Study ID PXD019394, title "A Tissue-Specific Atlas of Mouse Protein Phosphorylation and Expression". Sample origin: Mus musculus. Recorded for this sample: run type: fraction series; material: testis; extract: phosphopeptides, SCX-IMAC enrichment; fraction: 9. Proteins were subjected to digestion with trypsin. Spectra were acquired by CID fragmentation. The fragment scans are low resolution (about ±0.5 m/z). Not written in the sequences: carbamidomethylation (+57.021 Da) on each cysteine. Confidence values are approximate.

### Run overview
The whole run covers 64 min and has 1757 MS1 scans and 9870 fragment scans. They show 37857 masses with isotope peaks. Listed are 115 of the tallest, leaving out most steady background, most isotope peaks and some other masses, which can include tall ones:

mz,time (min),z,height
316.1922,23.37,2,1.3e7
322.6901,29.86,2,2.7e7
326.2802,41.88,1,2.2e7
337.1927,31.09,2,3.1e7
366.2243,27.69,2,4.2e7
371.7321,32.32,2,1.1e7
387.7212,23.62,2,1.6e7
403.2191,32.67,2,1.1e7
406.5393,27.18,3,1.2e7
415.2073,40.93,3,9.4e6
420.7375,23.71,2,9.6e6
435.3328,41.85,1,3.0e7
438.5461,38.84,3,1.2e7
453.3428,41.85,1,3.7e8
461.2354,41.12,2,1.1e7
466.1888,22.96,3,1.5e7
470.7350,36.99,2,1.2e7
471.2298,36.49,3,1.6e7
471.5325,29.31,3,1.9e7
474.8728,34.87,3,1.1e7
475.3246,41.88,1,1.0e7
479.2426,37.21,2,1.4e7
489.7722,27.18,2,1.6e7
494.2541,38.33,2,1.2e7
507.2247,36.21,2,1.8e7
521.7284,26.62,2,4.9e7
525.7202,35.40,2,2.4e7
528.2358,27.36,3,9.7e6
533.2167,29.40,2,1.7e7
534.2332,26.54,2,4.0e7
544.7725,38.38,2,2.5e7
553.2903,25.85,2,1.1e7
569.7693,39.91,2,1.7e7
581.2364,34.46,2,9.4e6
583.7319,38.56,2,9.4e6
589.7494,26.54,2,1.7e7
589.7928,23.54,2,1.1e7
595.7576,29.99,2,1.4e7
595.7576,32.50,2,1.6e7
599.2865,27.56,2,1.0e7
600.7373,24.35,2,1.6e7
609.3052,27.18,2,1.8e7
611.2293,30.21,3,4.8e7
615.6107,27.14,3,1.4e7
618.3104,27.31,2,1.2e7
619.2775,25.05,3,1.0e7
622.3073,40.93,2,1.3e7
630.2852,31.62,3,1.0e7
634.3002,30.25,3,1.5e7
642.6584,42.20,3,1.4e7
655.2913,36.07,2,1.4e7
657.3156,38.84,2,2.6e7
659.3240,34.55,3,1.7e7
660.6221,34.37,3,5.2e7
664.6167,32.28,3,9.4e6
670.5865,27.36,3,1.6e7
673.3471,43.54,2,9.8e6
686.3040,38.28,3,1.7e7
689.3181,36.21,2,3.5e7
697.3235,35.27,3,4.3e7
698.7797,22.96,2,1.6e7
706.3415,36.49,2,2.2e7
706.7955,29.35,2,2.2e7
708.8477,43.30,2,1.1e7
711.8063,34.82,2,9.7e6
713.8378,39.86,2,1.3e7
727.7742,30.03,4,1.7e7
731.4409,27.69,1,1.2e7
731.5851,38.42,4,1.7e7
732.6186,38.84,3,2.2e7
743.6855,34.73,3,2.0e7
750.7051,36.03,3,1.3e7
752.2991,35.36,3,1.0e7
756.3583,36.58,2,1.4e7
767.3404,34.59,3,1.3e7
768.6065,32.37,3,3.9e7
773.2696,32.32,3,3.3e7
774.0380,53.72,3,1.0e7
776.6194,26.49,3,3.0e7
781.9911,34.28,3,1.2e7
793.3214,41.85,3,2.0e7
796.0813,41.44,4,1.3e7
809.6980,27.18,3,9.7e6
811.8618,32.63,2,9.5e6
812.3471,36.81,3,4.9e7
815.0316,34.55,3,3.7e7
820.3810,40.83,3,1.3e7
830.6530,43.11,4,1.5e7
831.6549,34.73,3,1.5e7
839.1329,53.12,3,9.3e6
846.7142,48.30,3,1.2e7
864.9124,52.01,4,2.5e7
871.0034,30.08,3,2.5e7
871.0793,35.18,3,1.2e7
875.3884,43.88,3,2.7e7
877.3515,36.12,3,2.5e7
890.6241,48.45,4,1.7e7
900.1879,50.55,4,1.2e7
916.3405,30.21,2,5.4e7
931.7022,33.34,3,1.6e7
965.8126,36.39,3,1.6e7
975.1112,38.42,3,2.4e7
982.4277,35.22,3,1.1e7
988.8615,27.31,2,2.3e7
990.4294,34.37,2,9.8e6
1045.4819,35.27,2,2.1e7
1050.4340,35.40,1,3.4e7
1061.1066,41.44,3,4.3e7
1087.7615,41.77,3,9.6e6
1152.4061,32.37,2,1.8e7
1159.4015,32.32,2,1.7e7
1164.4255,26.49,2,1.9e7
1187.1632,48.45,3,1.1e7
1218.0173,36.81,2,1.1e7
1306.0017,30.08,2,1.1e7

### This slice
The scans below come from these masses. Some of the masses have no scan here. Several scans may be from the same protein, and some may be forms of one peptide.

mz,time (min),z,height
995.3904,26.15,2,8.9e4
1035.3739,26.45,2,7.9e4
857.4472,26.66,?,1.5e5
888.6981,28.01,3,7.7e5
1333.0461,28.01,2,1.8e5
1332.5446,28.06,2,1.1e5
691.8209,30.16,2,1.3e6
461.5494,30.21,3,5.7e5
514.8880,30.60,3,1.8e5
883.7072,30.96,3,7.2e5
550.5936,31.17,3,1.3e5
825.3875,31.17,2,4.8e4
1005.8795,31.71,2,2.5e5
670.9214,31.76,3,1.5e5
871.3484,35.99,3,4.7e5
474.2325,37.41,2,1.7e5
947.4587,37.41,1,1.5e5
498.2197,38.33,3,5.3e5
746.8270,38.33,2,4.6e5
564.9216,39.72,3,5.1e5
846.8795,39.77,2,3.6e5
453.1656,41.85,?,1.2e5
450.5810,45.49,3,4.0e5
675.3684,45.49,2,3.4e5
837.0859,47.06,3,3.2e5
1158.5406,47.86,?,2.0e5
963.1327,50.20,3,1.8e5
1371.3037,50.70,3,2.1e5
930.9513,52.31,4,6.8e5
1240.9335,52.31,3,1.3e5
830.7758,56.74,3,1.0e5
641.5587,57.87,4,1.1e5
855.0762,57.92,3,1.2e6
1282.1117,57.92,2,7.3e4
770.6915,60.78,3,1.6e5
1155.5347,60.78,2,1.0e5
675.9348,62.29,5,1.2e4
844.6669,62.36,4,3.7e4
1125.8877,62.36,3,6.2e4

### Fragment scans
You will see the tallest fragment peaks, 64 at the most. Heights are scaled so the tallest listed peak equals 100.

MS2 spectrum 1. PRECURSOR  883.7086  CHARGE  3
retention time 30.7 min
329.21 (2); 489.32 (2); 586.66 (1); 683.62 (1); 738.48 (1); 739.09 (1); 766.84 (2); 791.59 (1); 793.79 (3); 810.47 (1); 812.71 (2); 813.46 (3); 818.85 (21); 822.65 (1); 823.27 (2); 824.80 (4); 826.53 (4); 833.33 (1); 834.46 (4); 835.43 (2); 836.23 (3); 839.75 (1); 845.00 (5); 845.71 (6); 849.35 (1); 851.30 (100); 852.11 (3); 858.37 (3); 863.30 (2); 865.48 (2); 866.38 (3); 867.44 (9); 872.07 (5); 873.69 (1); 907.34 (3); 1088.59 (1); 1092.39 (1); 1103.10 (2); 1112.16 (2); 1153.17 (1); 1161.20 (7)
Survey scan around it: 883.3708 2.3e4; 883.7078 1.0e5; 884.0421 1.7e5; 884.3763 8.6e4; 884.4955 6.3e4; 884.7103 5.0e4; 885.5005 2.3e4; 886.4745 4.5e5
Interpreted peaks:
y16(2+) 872.07
y21(2+) 1161.20
y22(3+) +R 826.53
b7 836.23
b8 +A 907.34
y17-H3PO4(2+) 858.37
y22-H3PO4(3+) 793.79
p-H3PO4(3+) 851.30
Possible identities:
- TARPNS(+79.97)EAPLS(+79.97)GSEDADDSNKLSK [low]
- TARPNS(+79.97)EAPLSGS(+79.97)EDADDSNKLSK [very low]
- T(+79.97)ARPNSEAPLS(+79.97)GSEDADDSNKLSK [very low]
Protein: Eukaryotic translation initiation factor 5B (Eif5b, Q05D44)

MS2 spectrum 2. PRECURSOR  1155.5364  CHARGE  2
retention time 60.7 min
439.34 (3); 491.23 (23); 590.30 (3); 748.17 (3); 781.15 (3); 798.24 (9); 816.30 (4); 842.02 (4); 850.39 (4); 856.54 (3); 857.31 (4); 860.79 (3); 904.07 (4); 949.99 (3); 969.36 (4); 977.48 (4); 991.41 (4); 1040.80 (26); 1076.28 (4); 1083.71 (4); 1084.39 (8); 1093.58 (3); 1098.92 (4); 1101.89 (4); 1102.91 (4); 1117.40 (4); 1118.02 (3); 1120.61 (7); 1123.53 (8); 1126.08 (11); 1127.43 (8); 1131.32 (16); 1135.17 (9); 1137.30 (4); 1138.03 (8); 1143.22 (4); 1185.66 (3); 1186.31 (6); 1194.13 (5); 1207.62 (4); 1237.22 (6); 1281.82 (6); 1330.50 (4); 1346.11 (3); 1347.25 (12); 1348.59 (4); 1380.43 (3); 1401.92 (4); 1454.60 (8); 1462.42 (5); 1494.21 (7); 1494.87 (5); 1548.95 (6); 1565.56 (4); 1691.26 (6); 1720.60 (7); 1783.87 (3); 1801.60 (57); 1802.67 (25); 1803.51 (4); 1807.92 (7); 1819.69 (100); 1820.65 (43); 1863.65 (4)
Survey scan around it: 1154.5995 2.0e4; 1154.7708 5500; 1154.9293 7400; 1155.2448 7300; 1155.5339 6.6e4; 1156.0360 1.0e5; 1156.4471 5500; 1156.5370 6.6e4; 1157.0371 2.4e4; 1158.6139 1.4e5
Interpreted peaks:
y4 491.23
y5 +V 590.30
y8 +LHE 969.36
y11 +YTN 1347.25
y13 +AF 1565.56
b7 816.30
b9 +FY 1126.08
b12 +TNL 1454.60
b14 +HE 1720.60
b15 +V 1819.69
b17(2+) +PY 1040.80
y11-NH3 1330.50
b7-H2O 798.24
b15-H2O 1801.60
b15 iso1 1820.65
Possible identities:
- EPFELEAFYTNLHEVPYPD [high]
Protein: Heat shock 70 kDa protein 4L (Hspa4l, P48722)

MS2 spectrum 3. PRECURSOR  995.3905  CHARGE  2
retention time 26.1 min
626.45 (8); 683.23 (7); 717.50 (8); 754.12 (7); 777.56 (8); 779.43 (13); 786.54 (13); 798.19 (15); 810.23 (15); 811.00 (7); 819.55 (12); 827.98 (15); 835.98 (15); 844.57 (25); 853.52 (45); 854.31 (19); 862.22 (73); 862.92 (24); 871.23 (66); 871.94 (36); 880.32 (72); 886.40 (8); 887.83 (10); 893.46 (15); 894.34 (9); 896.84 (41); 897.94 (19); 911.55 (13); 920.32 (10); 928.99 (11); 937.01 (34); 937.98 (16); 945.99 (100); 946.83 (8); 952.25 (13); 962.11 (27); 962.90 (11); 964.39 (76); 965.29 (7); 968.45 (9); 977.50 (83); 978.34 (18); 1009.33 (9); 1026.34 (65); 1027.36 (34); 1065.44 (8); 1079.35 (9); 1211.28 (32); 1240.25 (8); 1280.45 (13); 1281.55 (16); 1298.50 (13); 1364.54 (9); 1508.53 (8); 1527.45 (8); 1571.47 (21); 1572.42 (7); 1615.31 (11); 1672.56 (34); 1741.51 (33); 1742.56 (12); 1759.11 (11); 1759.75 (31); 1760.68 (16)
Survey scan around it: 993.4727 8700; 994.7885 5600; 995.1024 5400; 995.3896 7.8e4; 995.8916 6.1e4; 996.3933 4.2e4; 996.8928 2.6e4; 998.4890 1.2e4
Interpreted peaks:
y8 779.43
y10 +GQ 964.39
y11 +D 1079.35
y14 +GPM 1364.54
b6 626.45
b7 +G 683.23
b9 +PM 911.55
b10 +D 1026.34
b12 +GQ 1211.28
b13 +S 1298.50
b16 +GSE 1571.47
b16(2+) 786.54
b17 +T 1672.56
b18 +S 1759.75
b18(2+) 880.32
b19(2+) +P 928.99
b9-H2O 893.46
b10-NH3 1009.33
b11-H2O 1065.44
b13-H2O 1280.45
b13-NH3 1281.55
b18-H2O 1741.51
y10 iso1 965.29
b10 iso1 1027.36
b16 iso1 1572.42
b18 iso1 1760.68
Possible identities:
- TGSEHNGPMDGQSGSETSPD [high]
Protein: Heat shock 70 kDa protein 4L (Hspa4l, P48722)

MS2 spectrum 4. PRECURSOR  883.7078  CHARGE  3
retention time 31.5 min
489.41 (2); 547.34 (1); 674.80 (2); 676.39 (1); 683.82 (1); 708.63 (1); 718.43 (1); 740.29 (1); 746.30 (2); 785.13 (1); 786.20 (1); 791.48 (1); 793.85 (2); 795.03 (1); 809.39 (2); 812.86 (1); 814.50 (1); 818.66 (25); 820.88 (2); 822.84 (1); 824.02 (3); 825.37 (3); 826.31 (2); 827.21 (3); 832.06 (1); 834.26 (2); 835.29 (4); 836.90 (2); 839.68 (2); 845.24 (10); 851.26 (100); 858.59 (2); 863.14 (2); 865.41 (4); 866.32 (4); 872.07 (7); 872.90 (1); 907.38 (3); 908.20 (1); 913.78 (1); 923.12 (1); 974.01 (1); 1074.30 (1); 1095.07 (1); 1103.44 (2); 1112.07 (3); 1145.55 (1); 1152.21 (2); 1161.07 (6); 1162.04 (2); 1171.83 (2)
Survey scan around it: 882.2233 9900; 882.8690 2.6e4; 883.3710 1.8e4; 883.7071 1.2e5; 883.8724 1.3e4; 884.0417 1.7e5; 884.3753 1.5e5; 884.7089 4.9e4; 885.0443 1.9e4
Interpreted peaks:
y16(2+) 872.07
y21(2+) 1161.07
y17-H3PO4(2+) 858.59
y21-H3PO4(2+) 1112.07
p-H3PO4(3+) 851.26
Possible identities:
- TARPNS(+79.97)EAPLSGS(+79.97)EDADDSNKLSK [low]
- TARPNS(+79.97)EAPLS(+79.97)GSEDADDSNKLSK [very low]
- T(+79.97)ARPNSEAPLSGS(+79.97)EDADDSNKLSK [very low]
- T(+79.97)ARPNSEAPLS(+79.97)GSEDADDSNKLSK [very low]
Protein: Eukaryotic translation initiation factor 5B (Eif5b, Q05D44)

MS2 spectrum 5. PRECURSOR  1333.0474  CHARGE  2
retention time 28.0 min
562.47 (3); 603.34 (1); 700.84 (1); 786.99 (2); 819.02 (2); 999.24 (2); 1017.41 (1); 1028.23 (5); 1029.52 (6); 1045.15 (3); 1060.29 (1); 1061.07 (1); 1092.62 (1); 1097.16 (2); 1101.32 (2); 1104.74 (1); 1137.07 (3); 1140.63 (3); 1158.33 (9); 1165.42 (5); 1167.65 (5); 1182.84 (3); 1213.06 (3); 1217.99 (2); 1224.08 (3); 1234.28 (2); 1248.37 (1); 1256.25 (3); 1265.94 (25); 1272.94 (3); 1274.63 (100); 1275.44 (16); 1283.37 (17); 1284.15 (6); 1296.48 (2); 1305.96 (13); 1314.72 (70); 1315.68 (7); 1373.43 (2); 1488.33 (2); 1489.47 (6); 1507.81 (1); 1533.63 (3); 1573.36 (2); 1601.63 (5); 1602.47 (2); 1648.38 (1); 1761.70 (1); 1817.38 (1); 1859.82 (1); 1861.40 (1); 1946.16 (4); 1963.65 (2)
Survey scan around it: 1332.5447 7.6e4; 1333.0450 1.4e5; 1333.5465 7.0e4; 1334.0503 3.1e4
Interpreted peaks:
y9 1045.15
y8-H3PO4 819.02
y9-NH3 1028.23
y10-H3PO4 1060.29
y11-NH3 1256.25
b15-H2O 1601.63
y10 or b11-NH3 1158.33
p-H3PO4(2+) 1283.37
Possible identities:
- ESDTKNEVNGTSEDIKSEGDTQS(+79.97)N picked at isotope +1 [medium]
- ESDTKNEVNGTSEDIKSEGDT(+79.97)QSN picked at isotope +1 [very low]
- ESDTKNEVNGTSEDIKS(+79.97)EGDTQSN picked at isotope +1 [very low]
Protein: Luc7-like protein 3 (Luc7l3, Q5SUF2)

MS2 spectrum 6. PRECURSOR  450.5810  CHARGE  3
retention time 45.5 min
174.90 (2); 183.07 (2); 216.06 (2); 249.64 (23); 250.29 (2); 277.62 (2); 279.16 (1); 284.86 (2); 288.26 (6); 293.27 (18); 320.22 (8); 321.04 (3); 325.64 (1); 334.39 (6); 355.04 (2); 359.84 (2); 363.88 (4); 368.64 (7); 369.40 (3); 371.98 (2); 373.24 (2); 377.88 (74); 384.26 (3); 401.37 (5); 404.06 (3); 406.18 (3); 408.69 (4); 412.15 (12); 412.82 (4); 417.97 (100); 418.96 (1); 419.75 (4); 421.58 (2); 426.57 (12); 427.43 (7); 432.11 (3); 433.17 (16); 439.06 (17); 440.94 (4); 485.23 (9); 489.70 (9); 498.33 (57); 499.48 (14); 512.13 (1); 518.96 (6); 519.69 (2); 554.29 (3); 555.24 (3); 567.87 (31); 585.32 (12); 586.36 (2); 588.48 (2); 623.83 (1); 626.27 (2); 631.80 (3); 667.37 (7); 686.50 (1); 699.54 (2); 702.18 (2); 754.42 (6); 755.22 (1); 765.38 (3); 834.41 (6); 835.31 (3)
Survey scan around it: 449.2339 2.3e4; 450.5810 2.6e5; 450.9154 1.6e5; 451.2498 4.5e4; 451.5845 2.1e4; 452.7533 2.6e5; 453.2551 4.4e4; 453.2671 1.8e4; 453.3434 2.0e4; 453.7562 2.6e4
Interpreted peaks:
y2 +IR 288.26
y3 +L 401.37
y4 +P 498.33
y4(2+) 249.64
y5 +S 585.32
y5(2+) 293.27
y7(2+) +S(+79.97)I 433.17
y8(2+) +L 489.70
y9(2+) +R 567.87
y10(2+) +Q 631.80
b2 +SQ 216.06
b4 +RL 485.23
b6 +S(+79.97)I 765.38
y8-H3PO4(2+) 440.94
y9-H3PO4(2+) 518.96
b5-H3PO4 554.29
b5-H3PO4(2+) 277.62
b6-H3PO4 667.37
b6-H3PO4(2+) 334.39
b7-H3PO4 754.42
b7-H2O 834.41
b7-H3PO4(2+) 377.88
b7(2+) or b8-H3PO4(2+) 426.57
p-H3PO4(3+) 417.97
y4 iso1 499.48
y5 iso1 586.36
b7-H3PO4 iso1 755.22
b7-H2O iso1 835.31
Possible identities:
- SQRLS(+79.97)ISPLIR [high]
Protein: Acrosomal protein KIAA1210 (Kiaa1210, E9Q0C6)

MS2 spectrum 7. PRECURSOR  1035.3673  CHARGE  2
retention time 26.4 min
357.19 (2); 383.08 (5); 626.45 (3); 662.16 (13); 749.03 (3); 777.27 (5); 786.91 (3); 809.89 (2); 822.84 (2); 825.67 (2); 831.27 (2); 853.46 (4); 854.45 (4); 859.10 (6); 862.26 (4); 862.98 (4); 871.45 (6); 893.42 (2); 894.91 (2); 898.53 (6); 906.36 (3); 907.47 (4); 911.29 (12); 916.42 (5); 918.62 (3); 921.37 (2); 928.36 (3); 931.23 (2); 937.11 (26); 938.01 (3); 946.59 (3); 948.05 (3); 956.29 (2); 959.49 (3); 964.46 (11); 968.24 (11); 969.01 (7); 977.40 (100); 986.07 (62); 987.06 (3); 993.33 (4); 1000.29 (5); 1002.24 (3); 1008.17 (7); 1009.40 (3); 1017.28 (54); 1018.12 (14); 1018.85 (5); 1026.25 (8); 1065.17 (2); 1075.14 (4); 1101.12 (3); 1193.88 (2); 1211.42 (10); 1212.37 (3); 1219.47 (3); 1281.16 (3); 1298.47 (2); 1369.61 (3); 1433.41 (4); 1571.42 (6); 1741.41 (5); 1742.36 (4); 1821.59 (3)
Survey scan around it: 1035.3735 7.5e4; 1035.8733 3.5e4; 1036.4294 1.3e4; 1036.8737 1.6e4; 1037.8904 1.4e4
Against scan 3, the neutral mass is about 79.95 Da heavier. Recurring here: scan 3's b9, b12, b13 and b16. Moved by the same mass: scan 3's y8 to 859.10.
Interpreted peaks:
y8 859.10
y18(2+) 956.29
b9 911.29
b12 +DGQ 1211.42
b13 +S 1298.47
b16 +GSE 1571.42
y18-H3PO4(2+) 907.47
b4-H2O 357.19
b9-H2O 893.42
b10-H2O 1008.17
b11-H2O 1065.17
b18-H3PO4 1741.41
b18-H2O 1821.59
b18-H3PO4(2+) 871.45
p-H3PO4(2+) 986.07
b12 iso1 1212.37
b18-H3PO4 iso1 1742.36
Possible identities:
- TGSEHNGPMDGQSGSETS(+79.97)PD [low]
- TGSEHNGPMDGQSGS(+79.97)ETSPD [very low]
- TGSEHNGPMDGQSGSET(+79.97)SPD [very low]
Protein: Heat shock 70 kDa protein 4L (Hspa4l, P48722)

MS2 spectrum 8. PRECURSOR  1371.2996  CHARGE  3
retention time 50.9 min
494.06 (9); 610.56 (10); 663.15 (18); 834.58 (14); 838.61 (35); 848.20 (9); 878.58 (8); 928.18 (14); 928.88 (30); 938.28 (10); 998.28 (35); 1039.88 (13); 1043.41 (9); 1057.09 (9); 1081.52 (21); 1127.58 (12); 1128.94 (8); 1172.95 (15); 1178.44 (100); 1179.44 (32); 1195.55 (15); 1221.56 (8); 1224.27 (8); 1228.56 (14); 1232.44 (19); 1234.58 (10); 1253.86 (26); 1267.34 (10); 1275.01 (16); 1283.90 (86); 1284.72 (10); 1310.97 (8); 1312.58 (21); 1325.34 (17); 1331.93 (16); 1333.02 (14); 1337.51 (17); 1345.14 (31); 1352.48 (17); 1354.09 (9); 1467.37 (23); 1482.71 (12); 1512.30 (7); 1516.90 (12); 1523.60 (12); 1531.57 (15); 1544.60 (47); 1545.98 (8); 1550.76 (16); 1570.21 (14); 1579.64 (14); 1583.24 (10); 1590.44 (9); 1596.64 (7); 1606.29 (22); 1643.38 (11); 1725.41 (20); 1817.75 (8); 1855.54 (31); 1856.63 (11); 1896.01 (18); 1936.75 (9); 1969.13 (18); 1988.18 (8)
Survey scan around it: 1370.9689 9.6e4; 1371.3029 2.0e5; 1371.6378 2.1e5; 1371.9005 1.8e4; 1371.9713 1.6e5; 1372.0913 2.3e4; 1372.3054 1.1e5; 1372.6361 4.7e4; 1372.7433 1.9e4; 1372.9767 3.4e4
Interpreted peaks:
y10 1178.44
y14 1544.60
y19(2+) 1043.41
y22(2+) +INE 1221.56
b10 998.28
b22(2+) 1128.94
b24(2+) +PD 1234.58
b25(2+) +V 1283.90
b29(2+) 1467.37
b38(2+) 1969.13
y25-H2O(2+) 1354.09
b12-H2O 1224.27
b25-H2O(2+) 1275.01
y10 iso1 1179.44
Possible identities:
- ADGKQEQAAVEDSGPGEINEDDPDVPAVVPLSEYDAVER picked at isotope +1 [fairly high]
Protein: A-kinase anchor protein 12 (Akap12, Q9WTQ5)

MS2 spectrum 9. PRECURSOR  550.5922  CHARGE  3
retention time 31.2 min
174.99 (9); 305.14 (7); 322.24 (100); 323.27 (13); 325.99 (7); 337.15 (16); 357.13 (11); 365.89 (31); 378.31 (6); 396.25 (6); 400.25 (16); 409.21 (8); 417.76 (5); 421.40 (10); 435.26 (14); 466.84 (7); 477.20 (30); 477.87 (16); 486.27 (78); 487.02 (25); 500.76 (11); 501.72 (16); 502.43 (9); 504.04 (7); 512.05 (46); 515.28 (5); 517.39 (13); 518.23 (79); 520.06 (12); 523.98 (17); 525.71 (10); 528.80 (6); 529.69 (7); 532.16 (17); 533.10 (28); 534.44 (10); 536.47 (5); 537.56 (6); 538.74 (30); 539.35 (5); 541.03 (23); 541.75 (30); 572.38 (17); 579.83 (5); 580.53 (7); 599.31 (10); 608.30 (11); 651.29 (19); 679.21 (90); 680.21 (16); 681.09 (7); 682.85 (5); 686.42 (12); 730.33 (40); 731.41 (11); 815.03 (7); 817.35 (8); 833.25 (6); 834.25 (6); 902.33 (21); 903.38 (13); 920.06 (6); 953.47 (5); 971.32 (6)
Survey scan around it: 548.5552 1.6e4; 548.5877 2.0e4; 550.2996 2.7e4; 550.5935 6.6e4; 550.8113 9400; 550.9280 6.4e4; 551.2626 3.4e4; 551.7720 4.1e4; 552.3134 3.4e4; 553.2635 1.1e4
Interpreted peaks:
y6 730.33
y6(2+) 365.89
y7 +S 817.35
y7(2+) 409.21
y9 +PG 971.32
y9(2+) 486.27
y11(2+) +PF 608.30
b3 +(-17.03)-QRS(+79.97) 435.26
b4 +P 532.16
b5 +F 679.21
b7 +PG 833.25
y9-H2O 953.47
y9-H2O(2+) 477.20
y12-H2O(2+) 682.85
b3-H3PO4 337.15
b4-NH3 515.28
b8-H2O 902.33
p-H3PO4(3+) 518.23
b5 iso1 680.21
y6 iso1 731.41
b8-H2O iso1 903.38
Possible identities:
- (-17.03)-QRS(+79.97)PFPGSPEQTKK [fairly high]
Protein: tRNA (guanine-N(7)-)-methyltransferase non-catalytic subunit WDR4 (Wdr4, Q9EP82)

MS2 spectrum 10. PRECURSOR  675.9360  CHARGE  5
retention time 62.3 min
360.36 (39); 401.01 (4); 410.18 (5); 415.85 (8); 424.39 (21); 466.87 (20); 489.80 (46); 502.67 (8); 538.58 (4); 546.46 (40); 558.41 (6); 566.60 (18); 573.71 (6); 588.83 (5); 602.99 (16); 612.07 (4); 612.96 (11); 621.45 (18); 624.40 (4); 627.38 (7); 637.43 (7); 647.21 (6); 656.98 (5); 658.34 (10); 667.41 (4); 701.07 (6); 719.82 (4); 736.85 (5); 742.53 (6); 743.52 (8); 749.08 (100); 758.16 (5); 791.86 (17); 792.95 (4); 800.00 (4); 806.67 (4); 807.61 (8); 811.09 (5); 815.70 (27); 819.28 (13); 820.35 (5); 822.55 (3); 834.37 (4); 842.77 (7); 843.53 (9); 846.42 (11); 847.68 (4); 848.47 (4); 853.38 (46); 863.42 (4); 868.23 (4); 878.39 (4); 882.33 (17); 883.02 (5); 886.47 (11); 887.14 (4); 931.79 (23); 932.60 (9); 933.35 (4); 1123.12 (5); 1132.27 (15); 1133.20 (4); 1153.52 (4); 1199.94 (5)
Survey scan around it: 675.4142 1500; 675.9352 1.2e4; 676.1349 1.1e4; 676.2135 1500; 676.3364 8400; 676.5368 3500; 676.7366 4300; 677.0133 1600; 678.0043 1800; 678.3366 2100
Interpreted peaks:
y6(2+) 360.36
y7(2+) +Q 424.39
y8(2+) +M 489.80
y9(2+) +L 546.46
y10(2+) +I 602.99
y14(2+) 846.42
y15(2+) +A 882.33
y16(2+) +V 931.79
y16(3+) 621.45
y20(3+) 749.08
y21(3+) +E 791.86
y22(3+) +A 815.70
y23(3+) +L 853.38
y24(3+) +V 886.47
b7 819.28
b8(2+) +L 466.87
b10 +AE 1132.27
b17(2+) 878.39
b7 iso1 820.35
b10 iso1 1133.20
Possible identities:
- SQSECQVLAEPEGVVAADWDILMQPPPRPR [high]
Protein: Acrosomal protein KIAA1210 (Kiaa1210, E9Q0C6)

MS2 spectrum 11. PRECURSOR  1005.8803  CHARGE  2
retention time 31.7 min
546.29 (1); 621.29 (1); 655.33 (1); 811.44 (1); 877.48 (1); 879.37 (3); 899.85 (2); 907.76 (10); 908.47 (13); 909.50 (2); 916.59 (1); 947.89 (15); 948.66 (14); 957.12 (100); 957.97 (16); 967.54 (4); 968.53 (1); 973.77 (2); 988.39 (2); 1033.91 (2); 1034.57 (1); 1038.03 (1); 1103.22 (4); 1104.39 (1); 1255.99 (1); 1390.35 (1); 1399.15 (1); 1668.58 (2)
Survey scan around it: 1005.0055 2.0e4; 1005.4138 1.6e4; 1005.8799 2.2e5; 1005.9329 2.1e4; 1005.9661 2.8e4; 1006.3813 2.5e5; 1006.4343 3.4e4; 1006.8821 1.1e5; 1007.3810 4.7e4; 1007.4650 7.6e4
Interpreted peaks:
y5 621.29
y7 +EE 879.37
y9 +GS(+79.97) 1103.22
b7 908.47
b9-H3PO4 1034.57
p-H3PO4(2+) 957.12
b7 iso1 909.50
Possible identities:
- RVIENT(+79.97)DGS(+79.97)EEEMDAR [fairly high]
Protein: Myosin-11 (Myh11, O08638)

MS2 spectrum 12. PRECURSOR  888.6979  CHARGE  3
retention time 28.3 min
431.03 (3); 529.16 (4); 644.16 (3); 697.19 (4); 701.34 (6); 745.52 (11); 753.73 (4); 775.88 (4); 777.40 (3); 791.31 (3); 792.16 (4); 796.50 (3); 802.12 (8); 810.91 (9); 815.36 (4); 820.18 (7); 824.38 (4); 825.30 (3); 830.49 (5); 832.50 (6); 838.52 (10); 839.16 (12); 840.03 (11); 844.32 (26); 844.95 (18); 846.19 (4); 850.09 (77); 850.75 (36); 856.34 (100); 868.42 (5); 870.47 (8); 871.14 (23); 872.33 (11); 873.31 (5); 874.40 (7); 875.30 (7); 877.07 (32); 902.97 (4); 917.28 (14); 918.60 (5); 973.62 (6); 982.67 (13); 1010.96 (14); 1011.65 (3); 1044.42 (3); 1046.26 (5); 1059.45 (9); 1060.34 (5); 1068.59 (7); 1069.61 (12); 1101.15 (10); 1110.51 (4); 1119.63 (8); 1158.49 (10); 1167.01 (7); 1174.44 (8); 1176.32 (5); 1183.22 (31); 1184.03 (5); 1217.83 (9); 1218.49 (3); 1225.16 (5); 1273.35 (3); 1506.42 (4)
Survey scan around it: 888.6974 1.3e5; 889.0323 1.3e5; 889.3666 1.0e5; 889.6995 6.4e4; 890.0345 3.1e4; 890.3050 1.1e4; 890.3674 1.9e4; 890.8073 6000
Interpreted peaks:
y4 529.16
y5 +D 644.16
y6 +G 701.34
y8 +SE 917.28
y10 +IK 1158.49
y11 +D 1273.35
y13(2+) +SE 745.52
y15(2+) +GT 824.38
y21(2+) 1167.01
b14 1506.42
b14(2+) 753.73
b16(2+) +IK 874.40
b18(2+) +SE 982.67
b19(2+) +G 1010.96
b20(2+) +D 1068.59
b22(2+) +TQ 1183.22
b23(3+) +S(+79.97) 844.95
y16-H3PO4(2+) 832.50
b20-H2O(2+) 1059.45
b23-H3PO4(2+) 1217.83
b22-H2O(2+) or b22-NH3(2+) 1174.44
p-H3PO4(3+) 856.34
Possible identities:
- ESDTKNEVNGTSEDIKSEGDTQS(+79.97)N [fairly high]
- ESDTKNEVNGTSEDIKSEGDT(+79.97)QSN [very low]
Protein: Luc7-like protein 3 (Luc7l3, Q5SUF2)

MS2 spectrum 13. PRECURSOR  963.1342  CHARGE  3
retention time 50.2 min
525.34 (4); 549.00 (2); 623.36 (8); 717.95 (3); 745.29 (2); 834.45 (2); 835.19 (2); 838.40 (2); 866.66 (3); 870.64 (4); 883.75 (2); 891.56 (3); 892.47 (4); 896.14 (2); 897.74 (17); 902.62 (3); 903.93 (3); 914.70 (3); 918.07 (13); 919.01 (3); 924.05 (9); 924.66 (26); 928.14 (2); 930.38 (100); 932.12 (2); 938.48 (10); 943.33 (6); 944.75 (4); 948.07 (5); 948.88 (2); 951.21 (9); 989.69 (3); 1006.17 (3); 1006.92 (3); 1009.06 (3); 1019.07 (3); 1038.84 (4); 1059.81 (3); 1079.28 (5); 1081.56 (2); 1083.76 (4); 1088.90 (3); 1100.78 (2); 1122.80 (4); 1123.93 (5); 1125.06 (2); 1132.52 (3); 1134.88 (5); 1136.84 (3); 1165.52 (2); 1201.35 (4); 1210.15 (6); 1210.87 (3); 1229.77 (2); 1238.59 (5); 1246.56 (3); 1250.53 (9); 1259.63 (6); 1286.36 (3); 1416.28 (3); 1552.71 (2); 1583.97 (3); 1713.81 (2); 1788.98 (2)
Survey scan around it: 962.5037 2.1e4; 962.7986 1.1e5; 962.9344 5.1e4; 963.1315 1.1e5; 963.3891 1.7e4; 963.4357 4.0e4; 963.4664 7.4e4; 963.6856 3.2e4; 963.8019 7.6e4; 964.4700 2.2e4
Interpreted peaks:
y5 623.36
y7 +SK 838.40
y17(2+) 924.66
y19(2+) +PA 1009.06
b9 870.64
y5-H3PO4 525.34
y8-H2O 891.56
y24-H3PO4(2+) 1210.15
b23-H3PO4(2+) 1083.76
y24-H2O(2+) or y24-NH3(2+) 1250.53
p-H3PO4(3+) 930.38
Possible identities:
- AKGLNLDGTPALSTLGGFS(+79.97)PASKPSS(+79.97)PR picked at isotope +1 [medium]
- AKGLNLDGTPALSTLGGFS(+79.97)PASKPS(+79.97)SPR picked at isotope +1 [very low]
Protein: Cyclin-L1 (Ccnl1, Q52KE7), if the peptide is right

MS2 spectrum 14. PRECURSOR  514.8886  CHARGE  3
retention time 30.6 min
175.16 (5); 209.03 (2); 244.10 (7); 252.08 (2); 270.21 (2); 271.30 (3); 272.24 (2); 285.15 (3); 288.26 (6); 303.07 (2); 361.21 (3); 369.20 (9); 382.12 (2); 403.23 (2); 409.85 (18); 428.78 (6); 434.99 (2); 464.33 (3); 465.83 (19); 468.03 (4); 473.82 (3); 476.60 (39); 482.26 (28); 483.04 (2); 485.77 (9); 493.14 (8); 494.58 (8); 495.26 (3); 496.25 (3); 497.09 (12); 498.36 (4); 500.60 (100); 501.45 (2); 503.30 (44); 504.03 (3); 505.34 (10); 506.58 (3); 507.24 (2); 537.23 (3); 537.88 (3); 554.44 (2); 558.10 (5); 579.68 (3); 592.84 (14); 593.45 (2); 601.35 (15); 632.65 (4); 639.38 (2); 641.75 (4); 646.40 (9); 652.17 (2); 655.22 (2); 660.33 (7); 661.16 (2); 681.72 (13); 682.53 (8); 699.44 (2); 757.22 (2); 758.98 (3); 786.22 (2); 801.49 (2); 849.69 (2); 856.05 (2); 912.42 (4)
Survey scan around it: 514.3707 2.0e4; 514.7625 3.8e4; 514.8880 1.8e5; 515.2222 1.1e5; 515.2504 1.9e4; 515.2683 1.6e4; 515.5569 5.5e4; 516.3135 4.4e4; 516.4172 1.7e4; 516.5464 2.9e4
Interpreted peaks: none made
Possible identities: no confident match

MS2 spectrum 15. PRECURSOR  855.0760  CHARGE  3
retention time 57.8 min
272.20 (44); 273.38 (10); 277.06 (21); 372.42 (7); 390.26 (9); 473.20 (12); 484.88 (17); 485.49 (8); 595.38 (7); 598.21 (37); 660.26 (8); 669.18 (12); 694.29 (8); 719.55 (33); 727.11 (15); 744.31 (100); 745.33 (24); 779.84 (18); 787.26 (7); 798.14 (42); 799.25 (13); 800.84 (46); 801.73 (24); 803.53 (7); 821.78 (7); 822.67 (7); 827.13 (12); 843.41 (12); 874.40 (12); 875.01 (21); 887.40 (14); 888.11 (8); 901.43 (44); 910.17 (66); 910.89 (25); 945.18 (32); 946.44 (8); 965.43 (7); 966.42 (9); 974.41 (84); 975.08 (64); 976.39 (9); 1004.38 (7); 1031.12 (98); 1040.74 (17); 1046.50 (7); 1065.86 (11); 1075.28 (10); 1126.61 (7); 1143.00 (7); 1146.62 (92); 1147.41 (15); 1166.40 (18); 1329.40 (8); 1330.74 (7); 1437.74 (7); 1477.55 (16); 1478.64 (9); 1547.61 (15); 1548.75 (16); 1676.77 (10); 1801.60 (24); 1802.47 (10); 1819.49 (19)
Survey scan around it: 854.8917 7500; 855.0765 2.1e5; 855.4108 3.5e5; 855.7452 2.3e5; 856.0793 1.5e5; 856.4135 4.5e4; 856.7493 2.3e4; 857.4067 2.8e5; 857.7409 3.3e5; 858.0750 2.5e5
Compared with scan 2, the neutral mass is about 253.15 Da heavier. Recurring here: that scan's b17(2+). Shifted by that mass: scan 2's y4 to 744.31 (y6 here), y5 to 843.41 (y7 here).
Interpreted peaks:
y2 +PR 272.20
y6 744.31
y7 +V 843.41
y11(2+) 669.18
y12 +T 1437.74
y12(2+) 719.55
y13(2+) +Y 800.84
y14(2+) +F 874.40
y15(2+) +A 910.17
y16(2+) +E 974.41
y17(2+) +L 1031.12
y19(3+) +FE 779.84
b9 1126.61
b15(2+) 910.89
b17(2+) +PY 1040.74
b19(2+) +PD 1146.62
y16-H2O(2+) 965.43
b5-H2O 598.21
b8-NH3 946.44
b13-H2O(2+) 787.26
y11-NH3(2+) or y11-H2O(2+) 660.26
Possible identities:
- EPFELEAFYTNLHEVPYPDPR [high]
Protein: Heat shock 70 kDa protein 4L (Hspa4l, P48722)

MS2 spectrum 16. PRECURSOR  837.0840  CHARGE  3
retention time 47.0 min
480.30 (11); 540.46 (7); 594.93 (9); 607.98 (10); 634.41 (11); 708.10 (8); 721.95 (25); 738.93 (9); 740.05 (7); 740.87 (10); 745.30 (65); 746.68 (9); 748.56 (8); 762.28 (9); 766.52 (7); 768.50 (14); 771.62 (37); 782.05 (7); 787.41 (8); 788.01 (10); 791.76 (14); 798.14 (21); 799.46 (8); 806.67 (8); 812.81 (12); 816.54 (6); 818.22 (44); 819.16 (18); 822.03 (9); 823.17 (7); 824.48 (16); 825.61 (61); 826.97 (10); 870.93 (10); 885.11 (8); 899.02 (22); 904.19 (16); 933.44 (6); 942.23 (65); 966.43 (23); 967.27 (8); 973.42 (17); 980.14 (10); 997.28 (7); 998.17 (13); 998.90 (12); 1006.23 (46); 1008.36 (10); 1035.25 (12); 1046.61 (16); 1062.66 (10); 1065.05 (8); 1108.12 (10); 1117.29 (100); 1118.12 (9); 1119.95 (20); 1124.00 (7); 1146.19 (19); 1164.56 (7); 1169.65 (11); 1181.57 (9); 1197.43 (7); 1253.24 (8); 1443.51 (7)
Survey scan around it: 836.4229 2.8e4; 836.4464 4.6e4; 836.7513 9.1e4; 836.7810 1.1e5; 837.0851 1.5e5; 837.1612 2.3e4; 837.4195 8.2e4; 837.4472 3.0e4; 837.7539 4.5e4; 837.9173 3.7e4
Interpreted peaks:
y9 966.43
y21(2+) 1117.29
y21(3+) 745.30
y22(2+) +C 1197.43
b13(2+) 708.10
b14(2+) +Q 771.62
b21(2+) 1146.19
b22(2+) +A 1181.57
y9 iso1 967.27
Possible identities:
- DCPLNTEAASNKLQSSNIFTVAK picked at isotope +1 [very low]
- DCPLN(+0.98)TEAASNKLQSSNIFTVAK [very low]
Protein: AP-1 complex subunit beta-1 (Ap1b1, O35643), if the peptide is right

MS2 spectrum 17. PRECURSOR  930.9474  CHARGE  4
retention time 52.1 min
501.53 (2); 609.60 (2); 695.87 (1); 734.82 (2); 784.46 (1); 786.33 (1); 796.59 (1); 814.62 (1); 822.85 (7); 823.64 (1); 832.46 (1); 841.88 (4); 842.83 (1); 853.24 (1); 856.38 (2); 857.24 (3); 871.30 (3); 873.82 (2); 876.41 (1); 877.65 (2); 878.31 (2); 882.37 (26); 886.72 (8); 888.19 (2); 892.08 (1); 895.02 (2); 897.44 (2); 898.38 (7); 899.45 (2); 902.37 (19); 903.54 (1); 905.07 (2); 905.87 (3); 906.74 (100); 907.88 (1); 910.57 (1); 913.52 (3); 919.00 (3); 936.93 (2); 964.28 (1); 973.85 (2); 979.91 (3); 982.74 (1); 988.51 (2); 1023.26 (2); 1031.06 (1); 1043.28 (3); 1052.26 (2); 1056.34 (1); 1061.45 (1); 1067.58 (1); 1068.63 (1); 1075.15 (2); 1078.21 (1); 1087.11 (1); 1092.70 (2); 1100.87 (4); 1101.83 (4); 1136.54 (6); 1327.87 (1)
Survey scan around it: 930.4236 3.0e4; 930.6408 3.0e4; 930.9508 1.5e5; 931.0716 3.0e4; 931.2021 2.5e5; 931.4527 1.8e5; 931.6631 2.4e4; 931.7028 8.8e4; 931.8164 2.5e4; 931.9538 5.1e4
Interpreted peaks:
y23(3+) 822.85
y24(3+) +G 841.88
y28(3+) 979.91
b7 913.52
b17(2+) 902.37
y20-H3PO4(2+) 1052.26
p-H3PO4(4+) 906.74
Possible identities:
- (-17.03)-QES(+79.97)FTKEPTSGPPAPGKLPHIS(+79.97)SHPLLQDLAAAR [very low]
- (-17.03)-QES(+79.97)FTKEPTSGPPAPGKLPHISS(+79.97)HPLLQDLAAAR [very low]
- (-17.03)-QESFTKEPTS(+79.97)GPPAPGKLPHIS(+79.97)SHPLLQDLAAAR [very low]
- (-17.03)-QESFTKEPTS(+79.97)GPPAPGKLPHISS(+79.97)HPLLQDLAAAR [very low]
Protein: Centrosomal protein of 170 kDa protein B (Cep170b, Q80U49), if the peptide is right

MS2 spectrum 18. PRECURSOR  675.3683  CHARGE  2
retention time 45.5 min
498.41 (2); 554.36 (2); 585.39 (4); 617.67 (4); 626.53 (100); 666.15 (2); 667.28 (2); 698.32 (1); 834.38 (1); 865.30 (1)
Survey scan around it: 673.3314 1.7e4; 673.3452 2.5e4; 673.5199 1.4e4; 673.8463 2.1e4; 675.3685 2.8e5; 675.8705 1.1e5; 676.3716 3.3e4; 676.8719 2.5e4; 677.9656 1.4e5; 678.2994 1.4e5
Interpreted peaks:
y4 498.41
y5 +S 585.39
b5-H3PO4 554.36
b6-H3PO4 667.28
b7-H2O 834.38
p-H3PO4(2+) 626.53
Possible identities:
- SQRLS(+79.97)ISPLIR [medium]
- S(+79.97)QRLSISPLIR [very low]
Protein: Acrosomal protein KIAA1210 (Kiaa1210, E9Q0C6)

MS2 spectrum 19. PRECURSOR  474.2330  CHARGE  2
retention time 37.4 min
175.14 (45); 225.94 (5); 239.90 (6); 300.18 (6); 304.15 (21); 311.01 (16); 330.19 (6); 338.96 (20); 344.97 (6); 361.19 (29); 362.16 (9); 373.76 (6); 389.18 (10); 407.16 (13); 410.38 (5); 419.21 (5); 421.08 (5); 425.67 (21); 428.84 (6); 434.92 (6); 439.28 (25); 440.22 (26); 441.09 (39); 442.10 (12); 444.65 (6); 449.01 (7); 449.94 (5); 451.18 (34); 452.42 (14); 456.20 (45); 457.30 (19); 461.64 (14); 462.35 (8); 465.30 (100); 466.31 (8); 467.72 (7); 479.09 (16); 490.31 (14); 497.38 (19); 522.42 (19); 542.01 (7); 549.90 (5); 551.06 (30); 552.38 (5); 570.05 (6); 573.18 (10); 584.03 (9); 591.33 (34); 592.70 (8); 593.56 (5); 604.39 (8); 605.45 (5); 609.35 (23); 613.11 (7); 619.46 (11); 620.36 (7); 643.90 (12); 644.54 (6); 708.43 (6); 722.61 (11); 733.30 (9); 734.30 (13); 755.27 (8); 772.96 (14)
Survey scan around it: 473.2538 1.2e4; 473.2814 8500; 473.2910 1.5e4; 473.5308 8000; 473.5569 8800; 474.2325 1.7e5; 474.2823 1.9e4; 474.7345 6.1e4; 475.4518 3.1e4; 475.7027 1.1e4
Interpreted peaks:
y1 +R 175.14
y2 +E 304.15
y3 +F 451.18
y4 +A 522.42
y5 +S 609.35
y6 +V 708.43
b5 497.38
b5-H2O 479.09
b7-H2O 755.27
p-H2O(2+) 465.30
Possible identities:
- (-17.03)-QQVSAFER [high]
Protein: Acrosomal protein KIAA1210 (Kiaa1210, E9Q0C6)

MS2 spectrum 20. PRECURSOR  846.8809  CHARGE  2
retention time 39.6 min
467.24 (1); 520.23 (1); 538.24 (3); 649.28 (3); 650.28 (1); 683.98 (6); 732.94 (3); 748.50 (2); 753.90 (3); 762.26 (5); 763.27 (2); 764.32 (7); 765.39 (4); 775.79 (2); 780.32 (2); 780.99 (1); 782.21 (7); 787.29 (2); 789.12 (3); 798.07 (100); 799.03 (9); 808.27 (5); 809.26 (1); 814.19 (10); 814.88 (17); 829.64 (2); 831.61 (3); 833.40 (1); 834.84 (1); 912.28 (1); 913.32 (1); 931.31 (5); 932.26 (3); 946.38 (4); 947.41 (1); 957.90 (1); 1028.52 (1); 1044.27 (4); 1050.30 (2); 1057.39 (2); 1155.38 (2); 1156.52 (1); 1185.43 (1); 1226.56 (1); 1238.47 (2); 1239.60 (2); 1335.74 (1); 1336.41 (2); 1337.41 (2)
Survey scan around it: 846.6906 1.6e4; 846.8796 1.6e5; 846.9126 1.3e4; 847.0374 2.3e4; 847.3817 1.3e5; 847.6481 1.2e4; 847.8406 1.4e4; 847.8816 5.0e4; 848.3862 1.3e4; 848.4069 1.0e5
Interpreted peaks:
y4 538.24
y6 +PE 764.32
y7 +S(+79.97) 931.31
y8 +I 1044.27
y10 +YE 1336.41
y11(2+) +K 732.94
b6 762.26
y7-H3PO4 833.40
y8-H3PO4 946.38
y10-H3PO4 1238.47
y11-H3PO4(2+) 683.98
b9-H3PO4 1057.39
p-H3PO4(2+) 798.07
b6 iso1 763.27
y6 iso1 765.39
y7 iso1 932.26
y8-H3PO4 iso1 947.41
y10 iso1 1337.41
Possible identities:
- VEKYEIS(+79.97)PEAYER [high]
Protein: Tubulin-folding cofactor B (Tbcb, Q9D1E6)

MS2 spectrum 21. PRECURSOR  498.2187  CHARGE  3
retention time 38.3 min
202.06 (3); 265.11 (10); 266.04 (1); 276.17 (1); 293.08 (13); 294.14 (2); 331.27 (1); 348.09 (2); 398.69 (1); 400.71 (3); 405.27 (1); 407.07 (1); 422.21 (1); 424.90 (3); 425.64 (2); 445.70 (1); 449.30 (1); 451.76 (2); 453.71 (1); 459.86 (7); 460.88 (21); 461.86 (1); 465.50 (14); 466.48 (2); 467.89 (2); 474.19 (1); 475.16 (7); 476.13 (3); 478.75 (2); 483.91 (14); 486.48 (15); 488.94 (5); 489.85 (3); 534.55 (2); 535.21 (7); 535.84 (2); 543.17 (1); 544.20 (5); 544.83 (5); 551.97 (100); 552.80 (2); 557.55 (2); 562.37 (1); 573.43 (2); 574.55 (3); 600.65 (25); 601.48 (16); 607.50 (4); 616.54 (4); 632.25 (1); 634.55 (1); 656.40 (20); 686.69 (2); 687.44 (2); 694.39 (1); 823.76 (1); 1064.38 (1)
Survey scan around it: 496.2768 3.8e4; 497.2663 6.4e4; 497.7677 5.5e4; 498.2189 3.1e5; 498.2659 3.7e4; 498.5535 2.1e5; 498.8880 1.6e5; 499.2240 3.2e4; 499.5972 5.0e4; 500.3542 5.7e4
Interpreted peaks:
y5(2+) 348.09
y7(2+) +PE 460.88
y8(2+) +S(+79.97) 544.20
y9(2+) +I 600.65
b2 +YE 293.08
y8-H2O(2+) 535.21
y9-H3PO4(2+) 551.97
y10-H3PO4(2+) 616.54
y10-H2O(2+) 656.40
b4-H3PO4 475.16
a2 265.11
p-H3PO4(3+) 465.50
b4-H3PO4 iso1 476.13
Possible identities:
- YEIS(+79.97)PEAYERR [high]
Protein: Tubulin-folding cofactor B (Tbcb, Q9D1E6)

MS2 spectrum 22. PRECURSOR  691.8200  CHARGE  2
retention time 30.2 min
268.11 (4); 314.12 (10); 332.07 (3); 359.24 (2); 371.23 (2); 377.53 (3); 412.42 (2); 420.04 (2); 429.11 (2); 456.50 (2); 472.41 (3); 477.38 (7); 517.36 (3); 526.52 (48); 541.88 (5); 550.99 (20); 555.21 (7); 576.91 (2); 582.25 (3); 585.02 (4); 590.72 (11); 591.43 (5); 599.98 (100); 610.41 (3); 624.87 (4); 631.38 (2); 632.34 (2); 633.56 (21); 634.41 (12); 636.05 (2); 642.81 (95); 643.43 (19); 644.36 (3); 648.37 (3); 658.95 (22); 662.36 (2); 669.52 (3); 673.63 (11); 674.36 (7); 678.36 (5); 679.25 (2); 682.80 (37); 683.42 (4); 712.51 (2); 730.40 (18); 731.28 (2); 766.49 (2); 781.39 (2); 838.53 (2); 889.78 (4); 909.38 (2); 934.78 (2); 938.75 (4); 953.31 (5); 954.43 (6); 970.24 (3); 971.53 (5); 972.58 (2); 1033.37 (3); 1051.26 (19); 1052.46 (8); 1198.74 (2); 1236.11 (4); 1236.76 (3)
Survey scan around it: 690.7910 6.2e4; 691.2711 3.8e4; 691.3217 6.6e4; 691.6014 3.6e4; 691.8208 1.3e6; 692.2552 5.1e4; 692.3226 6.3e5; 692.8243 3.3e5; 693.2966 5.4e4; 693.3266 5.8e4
Interpreted peaks:
y5 633.56
y6 +P 730.40
y8 +GS(+79.97) 954.43
y9 +P 1051.26
y9(2+) 526.52
y10 +F 1198.74
y10(2+) 599.98
y11(2+) +P 648.37
b3 +SPF 332.07
b4 +P 429.11
y6-H2O 712.51
y9-H2O 1033.37
y10-H3PO4(2+) 550.99
y10-H2O(2+) 590.72
b3-H2O 314.12
b6-H3PO4 555.21
b8-H3PO4 781.39
b9-H3PO4 909.38
p-H3PO4(2+) 642.81
p-H2O(2+) 682.80
y6 iso1 731.28
Possible identities:
- SPFPGS(+79.97)PEQTKK [high]
Protein: tRNA (guanine-N(7)-)-methyltransferase non-catalytic subunit WDR4 (Wdr4, Q9EP82)

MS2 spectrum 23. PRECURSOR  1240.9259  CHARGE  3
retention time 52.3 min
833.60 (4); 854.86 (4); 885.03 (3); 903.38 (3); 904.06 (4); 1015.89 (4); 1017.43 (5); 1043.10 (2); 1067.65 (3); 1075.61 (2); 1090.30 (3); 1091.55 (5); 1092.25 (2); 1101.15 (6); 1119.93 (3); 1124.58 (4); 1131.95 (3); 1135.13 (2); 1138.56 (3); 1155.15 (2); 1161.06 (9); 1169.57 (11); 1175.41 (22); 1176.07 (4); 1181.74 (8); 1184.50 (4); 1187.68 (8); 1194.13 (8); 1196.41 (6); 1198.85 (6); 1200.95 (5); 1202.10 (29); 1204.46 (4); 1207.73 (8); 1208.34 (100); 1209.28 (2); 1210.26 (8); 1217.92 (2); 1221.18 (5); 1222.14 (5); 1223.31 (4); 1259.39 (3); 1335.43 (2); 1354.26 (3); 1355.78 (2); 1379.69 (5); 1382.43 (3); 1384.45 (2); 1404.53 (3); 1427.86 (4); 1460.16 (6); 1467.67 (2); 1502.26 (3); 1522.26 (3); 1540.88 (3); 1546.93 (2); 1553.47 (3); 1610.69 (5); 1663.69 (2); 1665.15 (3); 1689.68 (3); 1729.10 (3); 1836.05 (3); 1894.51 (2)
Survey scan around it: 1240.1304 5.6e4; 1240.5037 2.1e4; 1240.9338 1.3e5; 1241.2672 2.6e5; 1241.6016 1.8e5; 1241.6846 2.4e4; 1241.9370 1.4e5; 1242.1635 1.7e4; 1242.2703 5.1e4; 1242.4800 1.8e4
Interpreted peaks:
y10 1067.65
y20(2+) 1101.15
y32(3+) 1161.06
b20(2+) 1075.61
b28(2+) 1553.47
y11-NH3 1187.68
b23-H3PO4(2+) 1210.26
b32-H3PO4(2+) 1689.68
p-H3PO4(3+) 1208.34
Possible identities:
- (-17.03)-QESFTKEPTS(+79.97)GPPAPGKLPHIS(+79.97)SHPLLQDLAAAR [very low]
- (-17.03)-QESFTKEPTS(+79.97)GPPAPGKLPHISS(+79.97)HPLLQDLAAAR [very low]
- (-17.03)-QES(+79.97)FTKEPTSGPPAPGKLPHIS(+79.97)SHPLLQDLAAAR [very low]
- (-17.03)-QESFTKEPT(+79.97)SGPPAPGKLPHIS(+79.97)SHPLLQDLAAAR [very low]
Protein: Centrosomal protein of 170 kDa protein B (Cep170b, Q80U49), if the peptide is right

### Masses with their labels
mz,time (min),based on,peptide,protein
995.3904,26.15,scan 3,TGSEHNGPMDGQSGSETSPD,Hspa4l
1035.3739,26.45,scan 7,TGSEHNGPMDGQSGSETS(+79.97)PD (site uncertain),Hspa4l
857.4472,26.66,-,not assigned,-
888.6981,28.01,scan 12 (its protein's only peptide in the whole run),ESDTKNEVNGTSEDIKSEGDTQS(+79.97)N (site uncertain),Luc7l3 (rests on one peptide)
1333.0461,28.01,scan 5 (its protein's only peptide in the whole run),ESDTKNEVNGTSEDIKSEGDTQS(+79.97)N picked at isotope +1 (site uncertain),Luc7l3 (rests on one peptide)
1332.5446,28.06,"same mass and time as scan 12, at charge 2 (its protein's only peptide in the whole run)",ESDTKNEVNGTSEDIKSEGDTQS(+79.97)N (site uncertain),Luc7l3 (rests on one peptide)
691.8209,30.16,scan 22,SPFPGS(+79.97)PEQTKK,Wdr4
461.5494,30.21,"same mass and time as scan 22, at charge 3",SPFPGS(+79.97)PEQTKK,Wdr4
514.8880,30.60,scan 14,not assigned,-
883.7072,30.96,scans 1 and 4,TARPNS(+79.97)EAPLS(+79.97)GSEDADDSNKLSK (site uncertain),Eif5b
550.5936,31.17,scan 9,(-17.03)-QRS(+79.97)PFPGSPEQTKK,Wdr4
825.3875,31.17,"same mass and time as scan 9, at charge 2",(-17.03)-QRS(+79.97)PFPGSPEQTKK,Wdr4
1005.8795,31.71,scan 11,RVIENT(+79.97)DGS(+79.97)EEEMDAR,Myh11
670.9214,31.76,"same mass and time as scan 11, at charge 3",RVIENT(+79.97)DGS(+79.97)EEEMDAR,Myh11
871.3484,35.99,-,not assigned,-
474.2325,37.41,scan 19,(-17.03)-QQVSAFER,Kiaa1210
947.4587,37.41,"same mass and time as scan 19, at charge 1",(-17.03)-QQVSAFER,Kiaa1210
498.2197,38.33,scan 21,YEIS(+79.97)PEAYERR,Tbcb
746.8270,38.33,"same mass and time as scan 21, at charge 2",YEIS(+79.97)PEAYERR,Tbcb
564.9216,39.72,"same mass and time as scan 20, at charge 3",VEKYEIS(+79.97)PEAYER,Tbcb
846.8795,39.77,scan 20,VEKYEIS(+79.97)PEAYER,Tbcb
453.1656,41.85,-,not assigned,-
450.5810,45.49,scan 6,SQRLS(+79.97)ISPLIR,Kiaa1210
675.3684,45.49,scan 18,SQRLS(+79.97)ISPLIR (site uncertain),Kiaa1210
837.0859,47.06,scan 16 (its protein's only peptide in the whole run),DCPLNTEAASNKLQSSNIFTVAK picked at isotope +1 (only a guess),"Ap1b1, if the peptide is right (rests on one peptide)"
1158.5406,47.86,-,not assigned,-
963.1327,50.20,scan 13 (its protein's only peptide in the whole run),AKGLNLDGTPALSTLGGFS(+79.97)PASKPSS(+79.97)PR picked at isotope +1 (uncertain),"Ccnl1, if the peptide is right (rests on one peptide)"
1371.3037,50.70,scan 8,ADGKQEQAAVEDSGPGEINEDDPDVPAVVPLSEYDAVER picked at isotope +1,Akap12
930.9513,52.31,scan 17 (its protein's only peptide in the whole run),(-17.03)-QES(+79.97)FTKEPTSGPPAPGKLPHIS(+79.97)SHPLLQDLAAAR (only a guess),"Cep170b, if the peptide is right (rests on one peptide)"
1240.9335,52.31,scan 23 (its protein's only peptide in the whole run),(-17.03)-QESFTKEPTS(+79.97)GPPAPGKLPHIS(+79.97)SHPLLQDLAAAR (only a guess),"Cep170b, if the peptide is right (rests on one peptide)"
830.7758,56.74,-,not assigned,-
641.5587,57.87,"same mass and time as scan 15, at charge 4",EPFELEAFYTNLHEVPYPDPR,Hspa4l
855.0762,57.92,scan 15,EPFELEAFYTNLHEVPYPDPR,Hspa4l
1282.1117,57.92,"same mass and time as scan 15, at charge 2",EPFELEAFYTNLHEVPYPDPR,Hspa4l
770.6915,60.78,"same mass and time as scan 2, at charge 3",EPFELEAFYTNLHEVPYPD,Hspa4l
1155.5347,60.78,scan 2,EPFELEAFYTNLHEVPYPD,Hspa4l
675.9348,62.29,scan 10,SQSECQVLAEPEGVVAADWDILMQPPPRPR,Kiaa1210
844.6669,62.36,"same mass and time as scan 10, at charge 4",SQSECQVLAEPEGVVAADWDILMQPPPRPR,Kiaa1210
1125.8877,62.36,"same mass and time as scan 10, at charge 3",SQSECQVLAEPEGVVAADWDILMQPPPRPR,Kiaa1210

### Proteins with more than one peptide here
- Scans 2, 3, 7 and 15: 3 peptides of Heat shock 70 kDa protein 4L (Hspa4l, P48722). These scans cover residues 438-458 and 802-821 of its 838 residues.
- Scans 6, 10, 18 and 19: 3 peptides of Acrosomal protein KIAA1210 (Kiaa1210, E9Q0C6). These scans cover residues 115-125, 756-785 and 852-859 of its 1637 residues.
- Scans 9 and 22: 2 peptides of tRNA (guanine-N(7)-)-methyltransferase non-catalytic subunit WDR4 (Wdr4, Q9EP82). These scans cover residues 390-403 of its 413 residues.
- Scans 20 and 21: 2 peptides of Tubulin-folding cofactor B (Tbcb, Q9D1E6). These scans cover residues 104-117 of its 244 residues.